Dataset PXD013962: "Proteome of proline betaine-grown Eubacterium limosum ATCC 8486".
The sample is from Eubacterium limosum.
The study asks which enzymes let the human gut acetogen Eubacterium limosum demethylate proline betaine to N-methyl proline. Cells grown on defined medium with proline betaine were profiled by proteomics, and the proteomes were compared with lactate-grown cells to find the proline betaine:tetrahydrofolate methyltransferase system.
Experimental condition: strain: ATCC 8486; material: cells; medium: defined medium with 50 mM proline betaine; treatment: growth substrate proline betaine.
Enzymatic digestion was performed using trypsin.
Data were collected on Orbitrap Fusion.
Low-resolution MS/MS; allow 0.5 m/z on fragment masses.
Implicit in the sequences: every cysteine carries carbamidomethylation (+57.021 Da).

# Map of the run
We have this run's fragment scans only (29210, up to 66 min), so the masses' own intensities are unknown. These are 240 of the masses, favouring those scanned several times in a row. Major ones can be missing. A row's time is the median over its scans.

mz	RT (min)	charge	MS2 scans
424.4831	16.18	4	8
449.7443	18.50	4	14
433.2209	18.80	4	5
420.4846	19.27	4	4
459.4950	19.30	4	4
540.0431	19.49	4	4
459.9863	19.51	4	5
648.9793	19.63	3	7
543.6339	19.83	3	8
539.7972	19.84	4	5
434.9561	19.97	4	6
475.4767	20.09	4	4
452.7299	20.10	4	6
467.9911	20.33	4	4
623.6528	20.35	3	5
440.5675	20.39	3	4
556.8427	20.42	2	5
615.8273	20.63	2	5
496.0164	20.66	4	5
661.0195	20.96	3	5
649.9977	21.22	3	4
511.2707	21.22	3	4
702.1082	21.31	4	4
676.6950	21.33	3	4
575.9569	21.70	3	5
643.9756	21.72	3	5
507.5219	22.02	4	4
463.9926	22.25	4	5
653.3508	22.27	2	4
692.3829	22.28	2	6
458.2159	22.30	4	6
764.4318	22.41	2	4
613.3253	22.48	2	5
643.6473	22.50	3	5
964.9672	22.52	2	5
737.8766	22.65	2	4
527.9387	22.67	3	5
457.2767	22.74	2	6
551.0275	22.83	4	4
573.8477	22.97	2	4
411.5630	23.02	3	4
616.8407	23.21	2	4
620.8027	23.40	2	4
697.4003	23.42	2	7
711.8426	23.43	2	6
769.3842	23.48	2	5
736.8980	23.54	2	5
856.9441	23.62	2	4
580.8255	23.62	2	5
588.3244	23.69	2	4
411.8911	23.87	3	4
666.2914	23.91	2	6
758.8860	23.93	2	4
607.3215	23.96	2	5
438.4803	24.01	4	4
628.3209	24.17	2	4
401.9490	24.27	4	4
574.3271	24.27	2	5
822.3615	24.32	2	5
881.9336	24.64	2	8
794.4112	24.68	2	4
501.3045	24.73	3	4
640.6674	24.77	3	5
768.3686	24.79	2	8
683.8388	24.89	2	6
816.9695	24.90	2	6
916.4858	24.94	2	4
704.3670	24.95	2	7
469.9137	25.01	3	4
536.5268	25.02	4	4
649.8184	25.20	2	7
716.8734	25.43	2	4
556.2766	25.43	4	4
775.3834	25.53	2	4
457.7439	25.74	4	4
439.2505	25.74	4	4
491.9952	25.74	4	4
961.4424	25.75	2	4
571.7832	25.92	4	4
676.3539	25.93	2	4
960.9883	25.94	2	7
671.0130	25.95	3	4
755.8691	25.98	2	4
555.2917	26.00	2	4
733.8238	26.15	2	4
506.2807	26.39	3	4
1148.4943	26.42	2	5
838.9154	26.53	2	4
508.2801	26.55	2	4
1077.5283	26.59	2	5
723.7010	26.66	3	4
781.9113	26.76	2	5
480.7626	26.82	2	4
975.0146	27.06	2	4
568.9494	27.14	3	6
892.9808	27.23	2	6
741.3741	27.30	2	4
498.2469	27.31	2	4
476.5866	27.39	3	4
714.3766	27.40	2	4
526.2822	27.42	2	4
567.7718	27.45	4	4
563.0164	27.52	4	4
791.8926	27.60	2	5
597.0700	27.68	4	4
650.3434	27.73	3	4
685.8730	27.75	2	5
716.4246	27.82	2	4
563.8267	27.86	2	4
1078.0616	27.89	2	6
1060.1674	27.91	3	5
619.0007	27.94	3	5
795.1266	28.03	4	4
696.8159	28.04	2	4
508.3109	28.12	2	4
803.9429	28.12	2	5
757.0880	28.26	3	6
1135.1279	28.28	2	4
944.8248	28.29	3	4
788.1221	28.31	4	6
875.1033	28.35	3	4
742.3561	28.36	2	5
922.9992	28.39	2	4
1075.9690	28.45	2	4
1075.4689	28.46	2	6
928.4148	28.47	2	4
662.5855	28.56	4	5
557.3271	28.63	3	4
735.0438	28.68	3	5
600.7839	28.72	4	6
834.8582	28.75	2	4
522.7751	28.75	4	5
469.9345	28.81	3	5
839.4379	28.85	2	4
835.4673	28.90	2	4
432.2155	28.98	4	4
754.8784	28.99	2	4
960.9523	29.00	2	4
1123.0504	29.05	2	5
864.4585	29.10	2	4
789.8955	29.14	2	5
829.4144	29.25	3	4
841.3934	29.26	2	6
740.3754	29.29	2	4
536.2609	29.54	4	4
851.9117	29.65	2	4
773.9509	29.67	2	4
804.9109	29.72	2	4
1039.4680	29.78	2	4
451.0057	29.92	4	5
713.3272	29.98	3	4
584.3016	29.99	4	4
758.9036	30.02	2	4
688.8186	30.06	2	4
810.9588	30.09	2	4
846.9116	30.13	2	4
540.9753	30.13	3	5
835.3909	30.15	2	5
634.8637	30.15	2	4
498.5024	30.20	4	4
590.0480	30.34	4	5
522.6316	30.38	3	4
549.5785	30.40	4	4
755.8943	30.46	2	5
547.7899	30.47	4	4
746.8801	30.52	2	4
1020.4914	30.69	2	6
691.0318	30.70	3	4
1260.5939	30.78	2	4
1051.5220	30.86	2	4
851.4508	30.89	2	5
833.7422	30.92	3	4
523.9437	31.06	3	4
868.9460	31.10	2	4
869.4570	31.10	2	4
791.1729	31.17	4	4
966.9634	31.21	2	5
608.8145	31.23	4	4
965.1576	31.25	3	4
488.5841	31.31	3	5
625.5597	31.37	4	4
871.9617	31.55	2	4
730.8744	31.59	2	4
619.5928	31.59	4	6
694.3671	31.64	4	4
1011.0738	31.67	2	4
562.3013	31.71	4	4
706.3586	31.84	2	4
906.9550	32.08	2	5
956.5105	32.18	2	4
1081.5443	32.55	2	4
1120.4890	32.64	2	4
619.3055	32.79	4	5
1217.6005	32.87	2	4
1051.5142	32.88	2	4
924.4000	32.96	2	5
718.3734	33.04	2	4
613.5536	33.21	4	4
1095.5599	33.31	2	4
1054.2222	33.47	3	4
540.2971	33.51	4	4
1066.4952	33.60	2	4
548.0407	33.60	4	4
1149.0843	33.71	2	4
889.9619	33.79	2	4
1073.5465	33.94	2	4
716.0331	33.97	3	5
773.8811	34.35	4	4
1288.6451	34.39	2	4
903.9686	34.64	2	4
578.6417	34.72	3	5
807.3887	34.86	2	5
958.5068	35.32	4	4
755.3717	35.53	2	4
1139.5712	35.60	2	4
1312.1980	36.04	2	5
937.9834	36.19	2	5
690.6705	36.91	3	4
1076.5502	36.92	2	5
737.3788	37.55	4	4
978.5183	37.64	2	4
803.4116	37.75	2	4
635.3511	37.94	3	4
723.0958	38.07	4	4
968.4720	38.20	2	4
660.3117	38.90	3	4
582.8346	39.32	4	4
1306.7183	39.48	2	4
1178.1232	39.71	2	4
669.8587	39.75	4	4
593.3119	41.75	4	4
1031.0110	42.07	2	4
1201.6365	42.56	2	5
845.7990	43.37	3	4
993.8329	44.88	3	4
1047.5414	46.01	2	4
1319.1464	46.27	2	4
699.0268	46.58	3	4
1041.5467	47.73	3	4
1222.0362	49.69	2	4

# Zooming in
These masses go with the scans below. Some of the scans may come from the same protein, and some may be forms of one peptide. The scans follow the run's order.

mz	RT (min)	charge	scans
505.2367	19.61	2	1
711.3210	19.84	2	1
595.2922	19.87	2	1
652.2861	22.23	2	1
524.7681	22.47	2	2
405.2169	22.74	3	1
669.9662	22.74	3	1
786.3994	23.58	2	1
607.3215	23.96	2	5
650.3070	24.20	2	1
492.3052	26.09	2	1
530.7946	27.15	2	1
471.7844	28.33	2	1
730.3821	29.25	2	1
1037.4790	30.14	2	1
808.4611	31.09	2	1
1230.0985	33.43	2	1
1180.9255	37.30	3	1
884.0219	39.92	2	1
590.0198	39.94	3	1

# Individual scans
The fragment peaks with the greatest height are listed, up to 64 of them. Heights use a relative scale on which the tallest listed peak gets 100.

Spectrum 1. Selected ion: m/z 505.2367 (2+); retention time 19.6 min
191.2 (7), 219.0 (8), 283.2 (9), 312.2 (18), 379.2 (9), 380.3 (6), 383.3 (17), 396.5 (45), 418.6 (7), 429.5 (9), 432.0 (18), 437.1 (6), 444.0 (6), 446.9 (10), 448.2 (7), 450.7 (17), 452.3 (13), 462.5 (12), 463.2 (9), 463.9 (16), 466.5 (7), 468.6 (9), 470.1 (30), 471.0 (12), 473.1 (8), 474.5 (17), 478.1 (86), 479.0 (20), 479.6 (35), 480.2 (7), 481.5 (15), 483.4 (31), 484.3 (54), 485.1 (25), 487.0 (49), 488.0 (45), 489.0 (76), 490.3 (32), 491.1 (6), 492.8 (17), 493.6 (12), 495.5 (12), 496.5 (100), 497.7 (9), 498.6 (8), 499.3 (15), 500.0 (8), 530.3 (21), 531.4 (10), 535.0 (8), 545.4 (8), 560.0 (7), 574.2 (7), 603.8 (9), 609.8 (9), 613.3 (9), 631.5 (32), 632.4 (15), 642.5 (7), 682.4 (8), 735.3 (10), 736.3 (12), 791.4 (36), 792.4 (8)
Peak identities: y2 +HR at 312.2; y3 +A at 383.3; y4 +F at 530.3; y5 +T at 631.5; y6 +C at 791.4; y6^2+ at 396.5; y7^2+ +A at 432.0; b3 +FAC at 379.2; b4 +T at 480.2; a2 at 191.2; precursor-H2O^2+ at 496.5; y4 M+1 at 531.4; y5 M+1 at 632.4; y6 M+1 at 792.4
Candidate: FACTFAHR
ID confidence: 99%

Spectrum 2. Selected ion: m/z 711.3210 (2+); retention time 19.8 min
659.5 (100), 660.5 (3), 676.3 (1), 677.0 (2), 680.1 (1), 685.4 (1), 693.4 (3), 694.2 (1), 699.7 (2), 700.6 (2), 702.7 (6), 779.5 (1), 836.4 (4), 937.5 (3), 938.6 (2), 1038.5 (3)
Peak identities: y9 at 836.4; y10 +T at 937.5; y11 +T at 1038.5; y10 M+1 at 938.6
Candidate: YGYTTGSCATAAAK
ID confidence: 90%

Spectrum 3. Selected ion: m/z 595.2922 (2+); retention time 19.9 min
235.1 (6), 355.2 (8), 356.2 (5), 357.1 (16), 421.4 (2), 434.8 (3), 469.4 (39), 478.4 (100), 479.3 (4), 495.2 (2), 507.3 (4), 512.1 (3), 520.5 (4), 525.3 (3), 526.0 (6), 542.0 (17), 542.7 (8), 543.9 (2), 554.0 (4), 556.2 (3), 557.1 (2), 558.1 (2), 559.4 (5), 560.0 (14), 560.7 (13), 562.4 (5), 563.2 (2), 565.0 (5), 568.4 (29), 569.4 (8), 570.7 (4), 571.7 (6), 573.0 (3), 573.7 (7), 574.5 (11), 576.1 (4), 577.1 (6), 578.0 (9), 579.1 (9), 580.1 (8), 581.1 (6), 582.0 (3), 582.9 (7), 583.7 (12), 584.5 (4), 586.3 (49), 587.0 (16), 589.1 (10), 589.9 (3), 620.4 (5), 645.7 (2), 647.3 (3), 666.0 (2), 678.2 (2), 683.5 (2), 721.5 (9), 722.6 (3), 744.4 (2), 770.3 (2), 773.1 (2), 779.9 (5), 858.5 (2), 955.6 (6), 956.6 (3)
Peak identities: y5 at 507.3; y6 +L at 620.4; y7 +T at 721.5; y8 +H at 858.5; y9 +P at 955.6; y9^2+ at 478.4; y10^2+ +Y at 560.0; b2 +AY at 235.1; b4 +PH at 469.4; b6 +TL at 683.5; precursor-H2O^2+ at 586.3; y7 M+1 at 722.6; y9 M+1 at 956.6
Candidate: AYPHTLSGGMR
ID confidence: 99%

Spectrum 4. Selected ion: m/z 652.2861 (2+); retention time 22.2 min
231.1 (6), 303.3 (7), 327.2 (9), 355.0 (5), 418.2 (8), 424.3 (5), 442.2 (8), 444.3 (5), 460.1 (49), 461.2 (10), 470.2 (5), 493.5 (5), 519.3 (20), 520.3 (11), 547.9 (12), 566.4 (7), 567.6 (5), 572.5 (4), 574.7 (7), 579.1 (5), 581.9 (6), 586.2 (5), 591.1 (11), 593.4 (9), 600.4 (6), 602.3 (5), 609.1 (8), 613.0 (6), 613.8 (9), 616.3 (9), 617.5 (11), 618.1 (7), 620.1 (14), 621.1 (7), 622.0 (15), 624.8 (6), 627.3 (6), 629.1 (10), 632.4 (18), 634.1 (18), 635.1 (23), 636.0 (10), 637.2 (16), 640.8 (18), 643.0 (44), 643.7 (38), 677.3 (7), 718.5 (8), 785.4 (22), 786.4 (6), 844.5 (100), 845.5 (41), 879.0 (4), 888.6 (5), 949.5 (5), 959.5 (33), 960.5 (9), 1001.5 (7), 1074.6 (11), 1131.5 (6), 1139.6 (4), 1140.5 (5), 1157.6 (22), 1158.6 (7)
Peak identities: y3 +GVK at 303.3; y4 +N[Deamidated] at 418.2; y5 +T at 519.3; y6 +I at 632.4; y8 +PD at 844.5; y9 +D at 959.5; y10 +D at 1074.6; y11 +G at 1131.5; y11^2+ at 566.4; b5 at 460.1; b8 +PDI at 785.4; b10 +TN[Deamidated] at 1001.5; b12 +GV at 1157.6; b4-H2O at 327.2; b5-H2O at 442.2; b12-H2O at 1139.6; b12-NH3 at 1140.5; precursor-H2O^2+ at 643.0; b5 M+1 at 461.2; b8 M+1 at 786.4; y8 M+1 at 845.5; y9 M+1 at 960.5; b12 M+1 at 1158.6
Candidate: DGGDDPDITN[Deamidated]GVK
ID confidence: 98%

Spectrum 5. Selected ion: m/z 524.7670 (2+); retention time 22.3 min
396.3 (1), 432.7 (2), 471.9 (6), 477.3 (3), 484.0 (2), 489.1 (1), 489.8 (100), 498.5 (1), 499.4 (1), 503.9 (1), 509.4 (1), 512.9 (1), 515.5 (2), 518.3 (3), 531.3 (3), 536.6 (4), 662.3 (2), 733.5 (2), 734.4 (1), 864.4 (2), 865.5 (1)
Peak identities: y7 at 531.3; y8 +M at 662.3; y9 +A at 733.5; y10^2+ +M at 432.7; b5 at 518.3; y9 M+1 at 734.4
Candidate: ALMAMGAAGGAK
ID confidence: 90%

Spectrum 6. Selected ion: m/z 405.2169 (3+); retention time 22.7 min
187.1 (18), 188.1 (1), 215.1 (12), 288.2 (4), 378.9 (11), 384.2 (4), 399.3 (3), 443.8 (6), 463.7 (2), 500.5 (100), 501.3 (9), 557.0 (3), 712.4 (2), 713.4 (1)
Peak identities: y2 +IR at 288.2; y7^2+ at 443.8; y8^2+ +L at 500.5; y9^2+ +L at 557.0; b2 +TL at 215.1; a2 at 187.1; precursor-H2O^3+ at 399.3
Candidate: TLLCVSHDIR
ID confidence: 90%

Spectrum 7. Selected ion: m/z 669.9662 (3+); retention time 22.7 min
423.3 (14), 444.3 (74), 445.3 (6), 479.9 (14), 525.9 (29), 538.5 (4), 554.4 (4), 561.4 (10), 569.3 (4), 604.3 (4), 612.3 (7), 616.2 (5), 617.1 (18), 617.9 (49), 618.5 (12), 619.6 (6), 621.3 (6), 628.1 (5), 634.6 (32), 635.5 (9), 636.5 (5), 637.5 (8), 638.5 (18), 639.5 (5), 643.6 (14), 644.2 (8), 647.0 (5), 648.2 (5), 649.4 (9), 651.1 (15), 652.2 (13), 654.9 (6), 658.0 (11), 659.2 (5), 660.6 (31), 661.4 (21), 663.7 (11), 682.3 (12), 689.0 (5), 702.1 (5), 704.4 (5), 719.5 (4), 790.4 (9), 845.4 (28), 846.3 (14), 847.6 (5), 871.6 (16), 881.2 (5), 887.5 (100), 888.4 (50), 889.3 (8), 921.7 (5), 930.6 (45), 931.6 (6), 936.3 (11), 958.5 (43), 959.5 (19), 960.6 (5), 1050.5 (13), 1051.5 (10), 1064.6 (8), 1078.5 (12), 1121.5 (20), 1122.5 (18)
Peak identities: y4 at 604.3; y6 +GE at 790.4; y7 +P at 887.5; y7^2+ at 444.3; y8 +Y at 1050.5; y8^2+ at 525.9; y14^2+ at 871.6; y15^2+ +E at 936.3; b5 at 554.4; b6 +Q at 682.3; b7 +Y at 845.4; b7^2+ at 423.3; b8 +L at 958.5; b8^2+ at 479.9; b9 +Y at 1121.5; b9^2+ at 561.4; b11^2+ +PG at 638.5; b7 M+1 at 846.3; y7 M+1 at 888.4; b8 M+1 at 959.5; y8 M+1 at 1051.5; b9 M+1 at 1122.5
Candidate: HETADQYLYPGEEHYR
ID confidence: 99%

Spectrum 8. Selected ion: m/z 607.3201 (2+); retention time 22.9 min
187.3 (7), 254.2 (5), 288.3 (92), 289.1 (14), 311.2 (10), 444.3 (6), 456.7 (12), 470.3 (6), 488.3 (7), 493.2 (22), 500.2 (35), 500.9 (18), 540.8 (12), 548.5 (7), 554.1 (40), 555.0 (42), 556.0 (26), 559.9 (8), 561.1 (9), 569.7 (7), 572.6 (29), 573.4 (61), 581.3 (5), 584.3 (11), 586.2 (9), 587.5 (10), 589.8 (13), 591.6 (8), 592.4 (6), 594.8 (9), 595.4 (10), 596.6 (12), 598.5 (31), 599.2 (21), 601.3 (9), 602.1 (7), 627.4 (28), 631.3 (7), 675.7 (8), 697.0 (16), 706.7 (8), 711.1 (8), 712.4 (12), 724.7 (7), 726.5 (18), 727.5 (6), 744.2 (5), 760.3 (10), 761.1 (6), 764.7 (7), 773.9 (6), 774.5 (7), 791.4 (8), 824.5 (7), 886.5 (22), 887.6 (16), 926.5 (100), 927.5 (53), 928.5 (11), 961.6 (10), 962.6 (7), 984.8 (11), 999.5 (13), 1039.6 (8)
Peak identities: y2 +IR at 288.3; y5 +SHD at 627.4; y6 +V at 726.5; y7 +C at 886.5; y8 +L at 999.5; y8^2+ at 500.2; b4 at 488.3; b8 at 926.5; b9 +I at 1039.6; b4-H2O at 470.3; a2 at 187.3; precursor-H2O^2+ at 598.5; y6 M+1 at 727.5; y7 M+1 at 887.6; b8 M+1 at 927.5
Candidate: TLLCVSHDIR
ID confidence: 99%

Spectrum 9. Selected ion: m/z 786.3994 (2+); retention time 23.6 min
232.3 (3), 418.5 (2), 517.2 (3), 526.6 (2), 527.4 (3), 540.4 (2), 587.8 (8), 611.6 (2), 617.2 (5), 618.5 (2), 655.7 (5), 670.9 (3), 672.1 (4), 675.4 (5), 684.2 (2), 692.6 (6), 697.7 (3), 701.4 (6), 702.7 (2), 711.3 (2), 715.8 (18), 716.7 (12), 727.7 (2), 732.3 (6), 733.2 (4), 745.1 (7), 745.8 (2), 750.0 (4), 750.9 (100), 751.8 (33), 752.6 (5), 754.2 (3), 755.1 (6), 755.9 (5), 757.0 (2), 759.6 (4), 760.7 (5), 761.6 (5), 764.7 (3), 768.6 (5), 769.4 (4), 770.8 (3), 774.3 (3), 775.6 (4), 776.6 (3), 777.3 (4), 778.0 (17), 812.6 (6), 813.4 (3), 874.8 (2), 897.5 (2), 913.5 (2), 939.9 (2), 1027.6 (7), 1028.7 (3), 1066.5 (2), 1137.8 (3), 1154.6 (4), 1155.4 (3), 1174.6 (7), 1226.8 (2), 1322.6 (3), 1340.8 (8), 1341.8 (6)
Peak identities: y2 +GR at 232.3; y7 at 675.4; y8 +H at 812.6; y9 +T at 913.5; y11 +FN at 1174.6; y11^2+ at 587.8; b9 at 897.5; b12 +SAV at 1154.6; b14 +AD at 1340.8; b6-H2O at 527.4; y8 M+1 at 813.4; b12 M+1 at 1155.4; b14 M+1 at 1341.8
Candidate: VAGGLFNTHSAVADGR
ID confidence: 99%

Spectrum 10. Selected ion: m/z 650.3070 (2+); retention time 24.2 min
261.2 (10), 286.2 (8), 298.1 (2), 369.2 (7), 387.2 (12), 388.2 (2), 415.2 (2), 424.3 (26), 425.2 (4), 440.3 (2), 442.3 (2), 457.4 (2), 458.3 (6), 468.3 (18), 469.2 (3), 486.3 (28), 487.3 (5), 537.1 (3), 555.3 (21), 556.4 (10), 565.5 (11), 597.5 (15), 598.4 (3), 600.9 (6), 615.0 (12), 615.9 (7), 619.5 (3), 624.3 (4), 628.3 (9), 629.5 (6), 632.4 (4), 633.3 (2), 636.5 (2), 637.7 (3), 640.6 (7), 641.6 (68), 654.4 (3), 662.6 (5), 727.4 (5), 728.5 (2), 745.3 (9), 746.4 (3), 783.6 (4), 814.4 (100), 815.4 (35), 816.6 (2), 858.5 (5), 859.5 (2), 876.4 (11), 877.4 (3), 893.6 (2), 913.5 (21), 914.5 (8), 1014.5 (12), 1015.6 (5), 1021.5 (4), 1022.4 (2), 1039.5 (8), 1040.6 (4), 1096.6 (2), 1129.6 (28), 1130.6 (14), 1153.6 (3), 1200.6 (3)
Peak identities: y3 +GGK at 261.2; y4 +Y at 424.3; y5 +M at 555.3; y6 +V at 654.4; y7 +C at 814.4; y8 +V at 913.5; y9 +T at 1014.5; y10 +D at 1129.6; y10^2+ at 565.5; y11 +A at 1200.6; y11^2+ at 600.9; b3 +VAD at 286.2; b4 +T at 387.2; b5 +V at 486.3; b7 +CV at 745.3; b8 +M at 876.4; b9 +Y at 1039.5; b10 +G at 1096.6; b11 +G at 1153.6; b4-H2O at 369.2; b5-H2O at 468.3; b6-H2O at 628.3; b7-H2O at 727.4; b8-H2O at 858.5; b9-H2O at 1021.5; a5 at 458.3; precursor-H2O^2+ at 641.6; b4 M+1 at 388.2; y4 M+1 at 425.2; b5 M+1 at 487.3; y5 M+1 at 556.4; b7-H2O M+1 at 728.5; b7 M+1 at 746.4; y7 M+1 at 815.4; b8 M+1 at 877.4; y8 M+1 at 914.5; y9 M+1 at 1015.6; b9-H2O M+1 at 1022.4; b9 M+1 at 1040.6; y10 M+1 at 1130.6
Candidate: VADTVCVMYGGK
ID confidence: 99%

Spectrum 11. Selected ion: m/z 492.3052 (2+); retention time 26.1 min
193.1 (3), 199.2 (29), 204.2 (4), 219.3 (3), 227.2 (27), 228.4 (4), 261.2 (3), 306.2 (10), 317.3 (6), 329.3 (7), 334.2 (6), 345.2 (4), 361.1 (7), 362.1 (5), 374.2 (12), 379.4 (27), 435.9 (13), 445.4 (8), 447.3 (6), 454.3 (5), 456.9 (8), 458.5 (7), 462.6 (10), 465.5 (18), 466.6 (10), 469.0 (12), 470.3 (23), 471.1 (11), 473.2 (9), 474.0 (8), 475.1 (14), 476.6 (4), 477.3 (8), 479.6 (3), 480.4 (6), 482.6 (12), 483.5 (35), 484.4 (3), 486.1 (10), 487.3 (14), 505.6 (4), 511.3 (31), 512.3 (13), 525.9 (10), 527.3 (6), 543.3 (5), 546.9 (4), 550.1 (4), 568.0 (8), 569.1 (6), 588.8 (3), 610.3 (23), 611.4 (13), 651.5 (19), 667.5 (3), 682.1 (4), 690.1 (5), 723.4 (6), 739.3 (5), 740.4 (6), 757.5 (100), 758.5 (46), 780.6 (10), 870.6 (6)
Peak identities: y2 +GK at 204.2; y3 +L at 317.3; y4 +H at 454.3; y5 +G at 511.3; y6 +V at 610.3; y6^2+ at 306.2; y7 +F at 757.5; y7^2+ at 379.4; y8 +L at 870.6; y8^2+ at 435.9; b2 +IL at 227.2; b3 +F at 374.2; b4 +V at 473.2; b6 +GH at 667.5; b7 +L at 780.6; y7-NH3 at 740.4; a2 at 199.2; a4 at 445.4; precursor-H2O^2+ at 483.5; y7 M+1 at 758.5
Candidate: ILFVGHLGK
ID confidence: 99%

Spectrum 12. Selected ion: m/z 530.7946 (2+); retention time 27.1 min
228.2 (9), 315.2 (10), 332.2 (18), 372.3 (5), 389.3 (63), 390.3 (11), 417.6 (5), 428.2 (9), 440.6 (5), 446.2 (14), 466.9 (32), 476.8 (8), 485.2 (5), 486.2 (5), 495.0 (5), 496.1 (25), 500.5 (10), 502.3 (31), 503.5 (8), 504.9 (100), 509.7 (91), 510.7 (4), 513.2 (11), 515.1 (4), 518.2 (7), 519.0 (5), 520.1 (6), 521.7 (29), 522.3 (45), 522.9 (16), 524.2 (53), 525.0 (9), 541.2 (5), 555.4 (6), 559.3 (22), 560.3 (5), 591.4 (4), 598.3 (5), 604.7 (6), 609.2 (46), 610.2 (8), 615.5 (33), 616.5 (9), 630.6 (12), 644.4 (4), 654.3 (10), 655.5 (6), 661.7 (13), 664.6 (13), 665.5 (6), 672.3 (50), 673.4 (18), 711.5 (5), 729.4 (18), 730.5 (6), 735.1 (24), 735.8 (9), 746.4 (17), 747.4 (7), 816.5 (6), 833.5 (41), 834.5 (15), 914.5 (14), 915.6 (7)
Peak identities: y3 +GQK at 332.2; y4 +G at 389.3; y5 +L at 502.3; y6 +L at 615.5; y7 +M at 746.4; y8 +S at 833.5; y9^2+ +V at 466.9; b3 +GAV at 228.2; b4 +S at 315.2; b5 +M at 446.2; b6 +L at 559.3; b7 +L at 672.3; b8 +G at 729.4; b10 +GQ at 914.5; y5-NH3 at 485.2; y8-NH3 at 816.5; b5-H2O at 428.2; b6-H2O at 541.2; b7-H2O at 654.3; b8-H2O at 711.5; precursor-H2O^2+ at 522.3; y4 M+1 at 390.3; y5 M+1 at 503.5; b6 M+1 at 560.3; y6 M+1 at 616.5; b7 M+1 at 673.4; b8 M+1 at 730.5; y7 M+1 at 747.4; y8 M+1 at 834.5
Candidate: GAVSMLLGGQK
ID confidence: 99%

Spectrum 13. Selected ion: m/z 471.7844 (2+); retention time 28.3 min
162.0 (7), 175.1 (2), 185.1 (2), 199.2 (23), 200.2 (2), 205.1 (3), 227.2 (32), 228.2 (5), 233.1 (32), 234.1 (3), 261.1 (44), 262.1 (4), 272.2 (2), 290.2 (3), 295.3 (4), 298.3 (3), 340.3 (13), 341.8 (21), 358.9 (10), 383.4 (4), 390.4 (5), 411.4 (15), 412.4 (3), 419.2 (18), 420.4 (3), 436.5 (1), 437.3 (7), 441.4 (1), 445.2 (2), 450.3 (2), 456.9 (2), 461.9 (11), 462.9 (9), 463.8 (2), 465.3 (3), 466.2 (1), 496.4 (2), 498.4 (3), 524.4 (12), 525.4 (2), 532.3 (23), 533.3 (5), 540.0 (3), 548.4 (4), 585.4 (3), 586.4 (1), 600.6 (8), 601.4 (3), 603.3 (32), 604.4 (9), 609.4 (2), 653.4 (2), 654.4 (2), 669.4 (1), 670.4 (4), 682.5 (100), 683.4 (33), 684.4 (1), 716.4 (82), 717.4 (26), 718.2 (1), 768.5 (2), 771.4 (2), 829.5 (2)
Peak identities: y1 +R at 175.1; y2 +D at 290.2; y3 +E at 419.2; y4 +L at 532.3; y5 +A at 603.3; y6 +L at 716.4; y6^2+ at 358.9; b2 +LL at 227.2; b3 +L at 340.3; b4 +A at 411.4; b5 +L at 524.4; b6 +E at 653.4; b7 +D at 768.5; y2-H2O at 272.2; a2 at 199.2; a4 at 383.4; a5 at 496.4; b4 M+1 at 412.4; y3 M+1 at 420.4; b5 M+1 at 525.4; y4 M+1 at 533.3; y5 M+1 at 604.4; y6 M+1 at 717.4
Candidate: LLLALEDR
ID confidence: 99%

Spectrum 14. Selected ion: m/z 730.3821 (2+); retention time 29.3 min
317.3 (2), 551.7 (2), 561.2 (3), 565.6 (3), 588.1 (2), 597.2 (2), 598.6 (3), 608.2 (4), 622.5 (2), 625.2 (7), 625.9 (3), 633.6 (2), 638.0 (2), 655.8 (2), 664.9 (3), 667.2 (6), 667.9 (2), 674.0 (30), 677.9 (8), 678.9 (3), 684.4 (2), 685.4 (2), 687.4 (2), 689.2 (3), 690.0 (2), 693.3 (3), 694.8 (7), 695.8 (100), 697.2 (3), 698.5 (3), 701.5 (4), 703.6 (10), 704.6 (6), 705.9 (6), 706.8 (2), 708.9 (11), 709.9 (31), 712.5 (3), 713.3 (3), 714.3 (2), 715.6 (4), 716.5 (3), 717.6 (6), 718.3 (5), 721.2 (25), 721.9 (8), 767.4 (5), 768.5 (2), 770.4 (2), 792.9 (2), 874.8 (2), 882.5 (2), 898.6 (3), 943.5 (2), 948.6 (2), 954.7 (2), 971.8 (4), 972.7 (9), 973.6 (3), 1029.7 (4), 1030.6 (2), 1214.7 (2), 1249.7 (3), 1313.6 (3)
Peak identities: y3 +AVK at 317.3; y7 at 767.4; y8 +D at 882.5; y9 +F at 1029.7; y11 +GY at 1249.7; y12^2+ +P at 674.0; b6 at 693.3; b8 +HL at 943.5; b11 +AEA at 1214.7; b12 +V at 1313.6; precursor-H2O^2+ at 721.2; y7 M+1 at 768.5; y9 M+1 at 1030.6
Candidate: IPGYFDHLAEAVK
ID confidence: 99%

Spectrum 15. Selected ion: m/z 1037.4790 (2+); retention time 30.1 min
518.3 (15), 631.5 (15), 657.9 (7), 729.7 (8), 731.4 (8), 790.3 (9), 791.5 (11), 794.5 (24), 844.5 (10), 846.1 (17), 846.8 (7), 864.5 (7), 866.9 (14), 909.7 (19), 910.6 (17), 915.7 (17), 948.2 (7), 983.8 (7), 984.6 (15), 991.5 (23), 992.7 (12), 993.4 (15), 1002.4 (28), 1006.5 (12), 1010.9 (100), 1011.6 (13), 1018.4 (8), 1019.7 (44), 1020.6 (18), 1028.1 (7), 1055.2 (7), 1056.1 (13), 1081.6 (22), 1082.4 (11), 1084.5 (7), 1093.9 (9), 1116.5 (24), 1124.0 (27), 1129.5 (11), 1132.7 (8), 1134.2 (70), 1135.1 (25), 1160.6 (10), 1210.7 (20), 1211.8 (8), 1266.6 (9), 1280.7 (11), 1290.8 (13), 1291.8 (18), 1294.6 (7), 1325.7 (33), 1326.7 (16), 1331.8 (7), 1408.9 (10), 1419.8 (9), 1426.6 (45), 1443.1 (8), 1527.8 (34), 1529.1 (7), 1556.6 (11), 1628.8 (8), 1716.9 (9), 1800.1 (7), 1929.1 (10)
Peak identities: y4 at 518.3; y5 +L at 631.5; y6 +Y at 794.5; y7 +D at 909.7; y8 +T at 1010.9; y9 +A at 1081.6; y10 +E at 1210.7; y11 +D at 1325.7; y12 +T at 1426.6; y13 +T at 1527.8; y14 +T at 1628.8; y16^2+ +NS at 915.7; b8 at 864.5; b9 +E at 993.4; b12 +ATD at 1280.7; b14 +YL at 1556.6; b7-H2O at 731.4; y9 M+1 at 1082.4; y10 M+1 at 1211.8; y11 M+1 at 1326.7
Candidate: IMNSTTTDEATDYLLEEK
ID confidence: 99%

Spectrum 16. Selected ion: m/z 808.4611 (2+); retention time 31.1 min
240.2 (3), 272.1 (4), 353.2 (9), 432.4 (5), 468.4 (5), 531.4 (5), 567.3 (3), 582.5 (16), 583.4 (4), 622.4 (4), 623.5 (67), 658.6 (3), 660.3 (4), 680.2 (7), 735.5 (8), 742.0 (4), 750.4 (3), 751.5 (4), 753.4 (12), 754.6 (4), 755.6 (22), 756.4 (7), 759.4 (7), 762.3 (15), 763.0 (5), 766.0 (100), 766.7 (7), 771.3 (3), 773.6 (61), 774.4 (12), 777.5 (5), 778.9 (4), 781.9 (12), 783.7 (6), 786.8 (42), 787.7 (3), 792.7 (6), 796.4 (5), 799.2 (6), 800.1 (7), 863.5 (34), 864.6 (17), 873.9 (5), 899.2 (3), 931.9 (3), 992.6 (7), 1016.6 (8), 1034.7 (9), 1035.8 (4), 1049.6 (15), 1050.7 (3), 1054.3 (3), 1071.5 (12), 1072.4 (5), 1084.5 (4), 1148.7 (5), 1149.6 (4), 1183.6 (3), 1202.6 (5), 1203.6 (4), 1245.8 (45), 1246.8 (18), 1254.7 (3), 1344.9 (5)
Peak identities: y2 +PR at 272.1; y5 +NPV at 582.5; y8 +PAI at 863.5; y8^2+ at 432.4; y9 +E at 992.6; y10 +G at 1049.6; y12 +PV at 1245.8; y12^2+ at 623.5; b6 at 567.3; b8 +GE at 753.4; b11 +PAI at 1034.7; b14 +NPV at 1344.9; b3-H2O at 240.2; b4-H2O at 353.2; b8-H2O at 735.5; b11-H2O at 1016.6; y5 M+1 at 583.4; b8 M+1 at 754.6; y8 M+1 at 864.6; b11 M+1 at 1035.8; y10 M+1 at 1050.7; y12 M+1 at 1246.8
Candidate: GLSLPVGEPAINPVPR
ID confidence: 99%

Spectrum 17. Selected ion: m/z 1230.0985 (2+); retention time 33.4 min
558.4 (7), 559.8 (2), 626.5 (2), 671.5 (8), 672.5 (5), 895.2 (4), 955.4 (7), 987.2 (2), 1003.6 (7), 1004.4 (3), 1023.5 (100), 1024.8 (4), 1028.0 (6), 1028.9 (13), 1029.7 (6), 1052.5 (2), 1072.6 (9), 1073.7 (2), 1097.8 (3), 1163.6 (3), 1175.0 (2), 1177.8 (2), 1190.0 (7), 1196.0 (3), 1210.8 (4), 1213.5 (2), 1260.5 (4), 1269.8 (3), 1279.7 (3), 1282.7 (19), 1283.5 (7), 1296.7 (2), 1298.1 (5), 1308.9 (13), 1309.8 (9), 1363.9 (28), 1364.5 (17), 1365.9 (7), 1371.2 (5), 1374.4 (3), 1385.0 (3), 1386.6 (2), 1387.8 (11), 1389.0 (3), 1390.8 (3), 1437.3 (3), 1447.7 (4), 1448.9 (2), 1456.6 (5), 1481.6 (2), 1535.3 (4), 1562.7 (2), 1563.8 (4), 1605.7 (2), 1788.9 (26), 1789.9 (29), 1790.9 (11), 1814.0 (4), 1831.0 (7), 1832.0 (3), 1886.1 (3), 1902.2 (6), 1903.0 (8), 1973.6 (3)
Peak identities: y10 at 1003.6; y11 +C at 1163.6; y13 +LN at 1390.8; y14 +G at 1447.7; y15 +N[Deamidated] at 1562.7; y17 +PE at 1788.9; y17^2+ at 895.2; y19^2+ +AL at 987.2; b6 at 671.5; b12 at 1296.7; b17 at 1831.0; b10-NH3 at 1052.5; b12-NH3 at 1279.7; b17-NH3 at 1814.0; b6 M+1 at 672.5; y10 M+1 at 1004.4; y14 M+1 at 1448.9; y17 M+1 at 1789.9; b17 M+1 at 1832.0
Candidate: MLLEALPEN[Deamidated]GLNCPGGYAPSINK
ID confidence: 85%

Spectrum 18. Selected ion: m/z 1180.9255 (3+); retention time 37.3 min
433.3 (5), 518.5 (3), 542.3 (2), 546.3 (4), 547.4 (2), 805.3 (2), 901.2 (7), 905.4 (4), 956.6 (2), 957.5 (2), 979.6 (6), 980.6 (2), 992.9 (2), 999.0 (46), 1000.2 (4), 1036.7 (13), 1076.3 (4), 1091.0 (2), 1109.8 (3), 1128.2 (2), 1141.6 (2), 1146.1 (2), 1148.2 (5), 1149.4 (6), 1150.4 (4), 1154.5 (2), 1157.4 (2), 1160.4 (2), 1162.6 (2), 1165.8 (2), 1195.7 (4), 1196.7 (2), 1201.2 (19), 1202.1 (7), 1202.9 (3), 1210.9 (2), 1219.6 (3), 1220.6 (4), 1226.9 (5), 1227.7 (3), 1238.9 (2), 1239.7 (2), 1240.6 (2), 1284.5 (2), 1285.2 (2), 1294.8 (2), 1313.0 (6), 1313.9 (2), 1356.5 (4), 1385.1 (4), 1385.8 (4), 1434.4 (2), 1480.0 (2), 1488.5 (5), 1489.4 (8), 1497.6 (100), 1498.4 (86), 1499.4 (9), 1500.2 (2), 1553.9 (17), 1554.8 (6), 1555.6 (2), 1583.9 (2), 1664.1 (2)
Peak identities: y9 at 979.6; y11 +SE at 1195.7; y17^2+ at 905.4; y20^2+ +PLM at 1076.3; y29^2+ at 1497.6; y30^2+ +I at 1553.9; b4 at 433.3; b5 +I at 546.3; b27^2+ at 1385.8; b19-H2O^2+ at 956.6; b5 M+1 at 547.4; y9 M+1 at 980.6; y11 M+1 at 1196.7
Candidate: VIGYIPQGSGNGMNPLMTVGEQ[Deamidated]VSEPLVEHSGLK at M+2
ID confidence: 50%
Other possibilities: VIGYIPQGSGN[Deamidated]GMNPLMTVGEQVSEPLVEHSGLK at M+2 - 25%

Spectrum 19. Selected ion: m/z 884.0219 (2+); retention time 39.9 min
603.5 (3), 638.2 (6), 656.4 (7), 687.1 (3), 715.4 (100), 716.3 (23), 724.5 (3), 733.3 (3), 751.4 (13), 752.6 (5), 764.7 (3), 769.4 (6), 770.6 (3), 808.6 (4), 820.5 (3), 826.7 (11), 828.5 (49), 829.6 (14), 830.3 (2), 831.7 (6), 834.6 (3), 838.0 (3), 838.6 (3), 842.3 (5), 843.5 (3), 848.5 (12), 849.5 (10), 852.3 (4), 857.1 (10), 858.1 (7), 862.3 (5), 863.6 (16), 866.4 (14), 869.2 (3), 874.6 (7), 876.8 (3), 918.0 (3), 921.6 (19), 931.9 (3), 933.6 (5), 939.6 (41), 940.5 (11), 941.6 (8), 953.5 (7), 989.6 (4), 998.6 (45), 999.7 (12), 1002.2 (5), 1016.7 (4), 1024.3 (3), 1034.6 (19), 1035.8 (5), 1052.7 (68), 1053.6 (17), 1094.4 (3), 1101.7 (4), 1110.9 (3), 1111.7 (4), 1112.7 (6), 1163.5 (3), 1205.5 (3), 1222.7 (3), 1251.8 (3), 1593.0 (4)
Peak identities: y7 at 715.4; y8 +L at 828.5; y9 +I at 941.6; y10 +G at 998.6; y11 +L at 1111.7; b7 at 656.4; b8 +L at 769.4; b10 +GI at 939.6; b11 +L at 1052.7; b17 at 1593.0; b8-H2O at 751.4; b9-H2O at 808.6; b10-H2O at 921.6; b11-H2O at 1034.6; y7 M+1 at 716.3; b8-H2O M+1 at 752.6; y8 M+1 at 829.6; b10 M+1 at 940.5; y10 M+1 at 999.7; b11-H2O M+1 at 1035.8; b11 M+1 at 1053.6
Candidate: SVTLAAILGILPSDAAVR
ID confidence: 90%

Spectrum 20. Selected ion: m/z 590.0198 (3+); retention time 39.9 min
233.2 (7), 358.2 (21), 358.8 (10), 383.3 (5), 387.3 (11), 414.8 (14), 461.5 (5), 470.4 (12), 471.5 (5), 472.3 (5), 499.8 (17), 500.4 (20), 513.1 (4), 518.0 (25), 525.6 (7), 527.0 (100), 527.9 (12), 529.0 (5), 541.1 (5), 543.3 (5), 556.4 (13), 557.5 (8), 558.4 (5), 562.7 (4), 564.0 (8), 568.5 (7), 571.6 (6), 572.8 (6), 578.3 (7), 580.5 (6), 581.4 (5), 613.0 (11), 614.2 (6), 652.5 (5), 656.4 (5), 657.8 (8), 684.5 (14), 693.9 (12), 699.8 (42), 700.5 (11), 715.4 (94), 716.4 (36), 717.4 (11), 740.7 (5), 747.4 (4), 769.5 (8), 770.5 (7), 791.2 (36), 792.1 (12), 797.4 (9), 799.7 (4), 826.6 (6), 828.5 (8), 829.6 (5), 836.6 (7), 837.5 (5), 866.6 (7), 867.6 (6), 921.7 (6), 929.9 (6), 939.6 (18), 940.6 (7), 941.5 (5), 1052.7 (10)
Peak identities: y7 at 715.4; y7^2+ at 358.2; y8 +L at 828.5; y8^2+ at 414.8; y10^2+ +GI at 499.8; y11^2+ +L at 556.4; y12^2+ +I at 613.0; y15^2+ +LAA at 740.7; y16^2+ +T at 791.2; b5 at 472.3; b6 +A at 543.3; b7 +I at 656.4; b8 +L at 769.5; b9 +G at 826.6; b10 +I at 939.6; b10^2+ at 470.4; b11 +L at 1052.7; b11^2+ at 527.0; b17^2+ at 797.4; b4-H2O at 383.3; b11-H2O^2+ at 518.0; y7 M+1 at 716.4; y8 M+1 at 829.6; b10 M+1 at 940.6
Candidate: SVTLAAILGILPSDAAVR at M+1
ID confidence: 99%

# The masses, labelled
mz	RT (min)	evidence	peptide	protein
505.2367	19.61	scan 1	FACTFAHR	Nickel import system ATP-binding protein NikD (A0AAC9QRR8)
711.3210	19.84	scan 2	YGYTTGSCATAAAK	cbiD
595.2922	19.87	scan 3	AYPHTLSGGMR	Nickel import system ATP-binding protein NikD (A0AAC9QRR8)
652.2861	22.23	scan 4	DGGDDPDITN[Deamidated]GVK	cbiD
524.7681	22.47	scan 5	ALMAMGAAGGAK	Nickel import system ATP-binding protein NikD (A0AAC9QRR8)
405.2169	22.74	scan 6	TLLCVSHDIR	Nickel import system ATP-binding protein NikD (A0AAC9QRR8)
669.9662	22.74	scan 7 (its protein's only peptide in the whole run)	HETADQYLYPGEEHYR	Secondary thiamine-phosphate synthase (A0AAC9W4M9) (rests on one peptide)
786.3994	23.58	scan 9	VAGGLFNTHSAVADGR	cbiD
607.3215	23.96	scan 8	TLLCVSHDIR	Nickel import system ATP-binding protein NikD (A0AAC9QRR8)
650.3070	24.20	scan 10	VADTVCVMYGGK	Nickel import system ATP-binding protein NikD (A0AAC9QRR8)
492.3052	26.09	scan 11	ILFVGHLGK	cbiD
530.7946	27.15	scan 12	GAVSMLLGGQK	cbiD
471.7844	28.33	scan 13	LLLALEDR	Nickel import system ATP-binding protein NikD (A0AAC9QRR8)
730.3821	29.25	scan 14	IPGYFDHLAEAVK	cbiD
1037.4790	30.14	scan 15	IMNSTTTDEATDYLLEEK	cbiD
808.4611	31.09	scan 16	GLSLPVGEPAINPVPR	cbiD
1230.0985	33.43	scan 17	MLLEALPEN[Deamidated]GLNCPGGYAPSINK	Nickel import system ATP-binding protein NikD (A0AAC9QRR8)
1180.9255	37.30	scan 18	VIGYIPQGSGNGMNPLMTVGEQ[Deamidated]VSEPLVEHSGLK at M+2 (uncertain)	Nickel import system ATP-binding protein NikD (A0AAC9QRR8), if the peptide is right
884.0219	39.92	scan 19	SVTLAAILGILPSDAAVR	Nickel import system ATP-binding protein NikD (A0AAC9QRR8)
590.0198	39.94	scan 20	SVTLAAILGILPSDAAVR at M+1	Nickel import system ATP-binding protein NikD (A0AAC9QRR8)

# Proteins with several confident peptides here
- Scans 1, 3, 5, 6, 8, 10, 13, 17, 19 and 20: 8 peptides of Nickel import system ATP-binding protein NikD (B2M23_01780, A0AAC9QRR8). These scans cover residues 42-59, 143-153, 156-167, 189-206, 211-222, 243-265 and 267-274 of its 303 residues. Scan 18 may belong here too.
- Scans 2, 4, 9, 11, 12, 14, 15 and 16: 8 peptides of Cobalt-precorrin-5B C(1)-methyltransferase (cbiD, A0ABT5UQF6). These scans cover residues 15-39, 74-86, 114-129, 256-264, 268-283 and 304-334 of its 375 residues.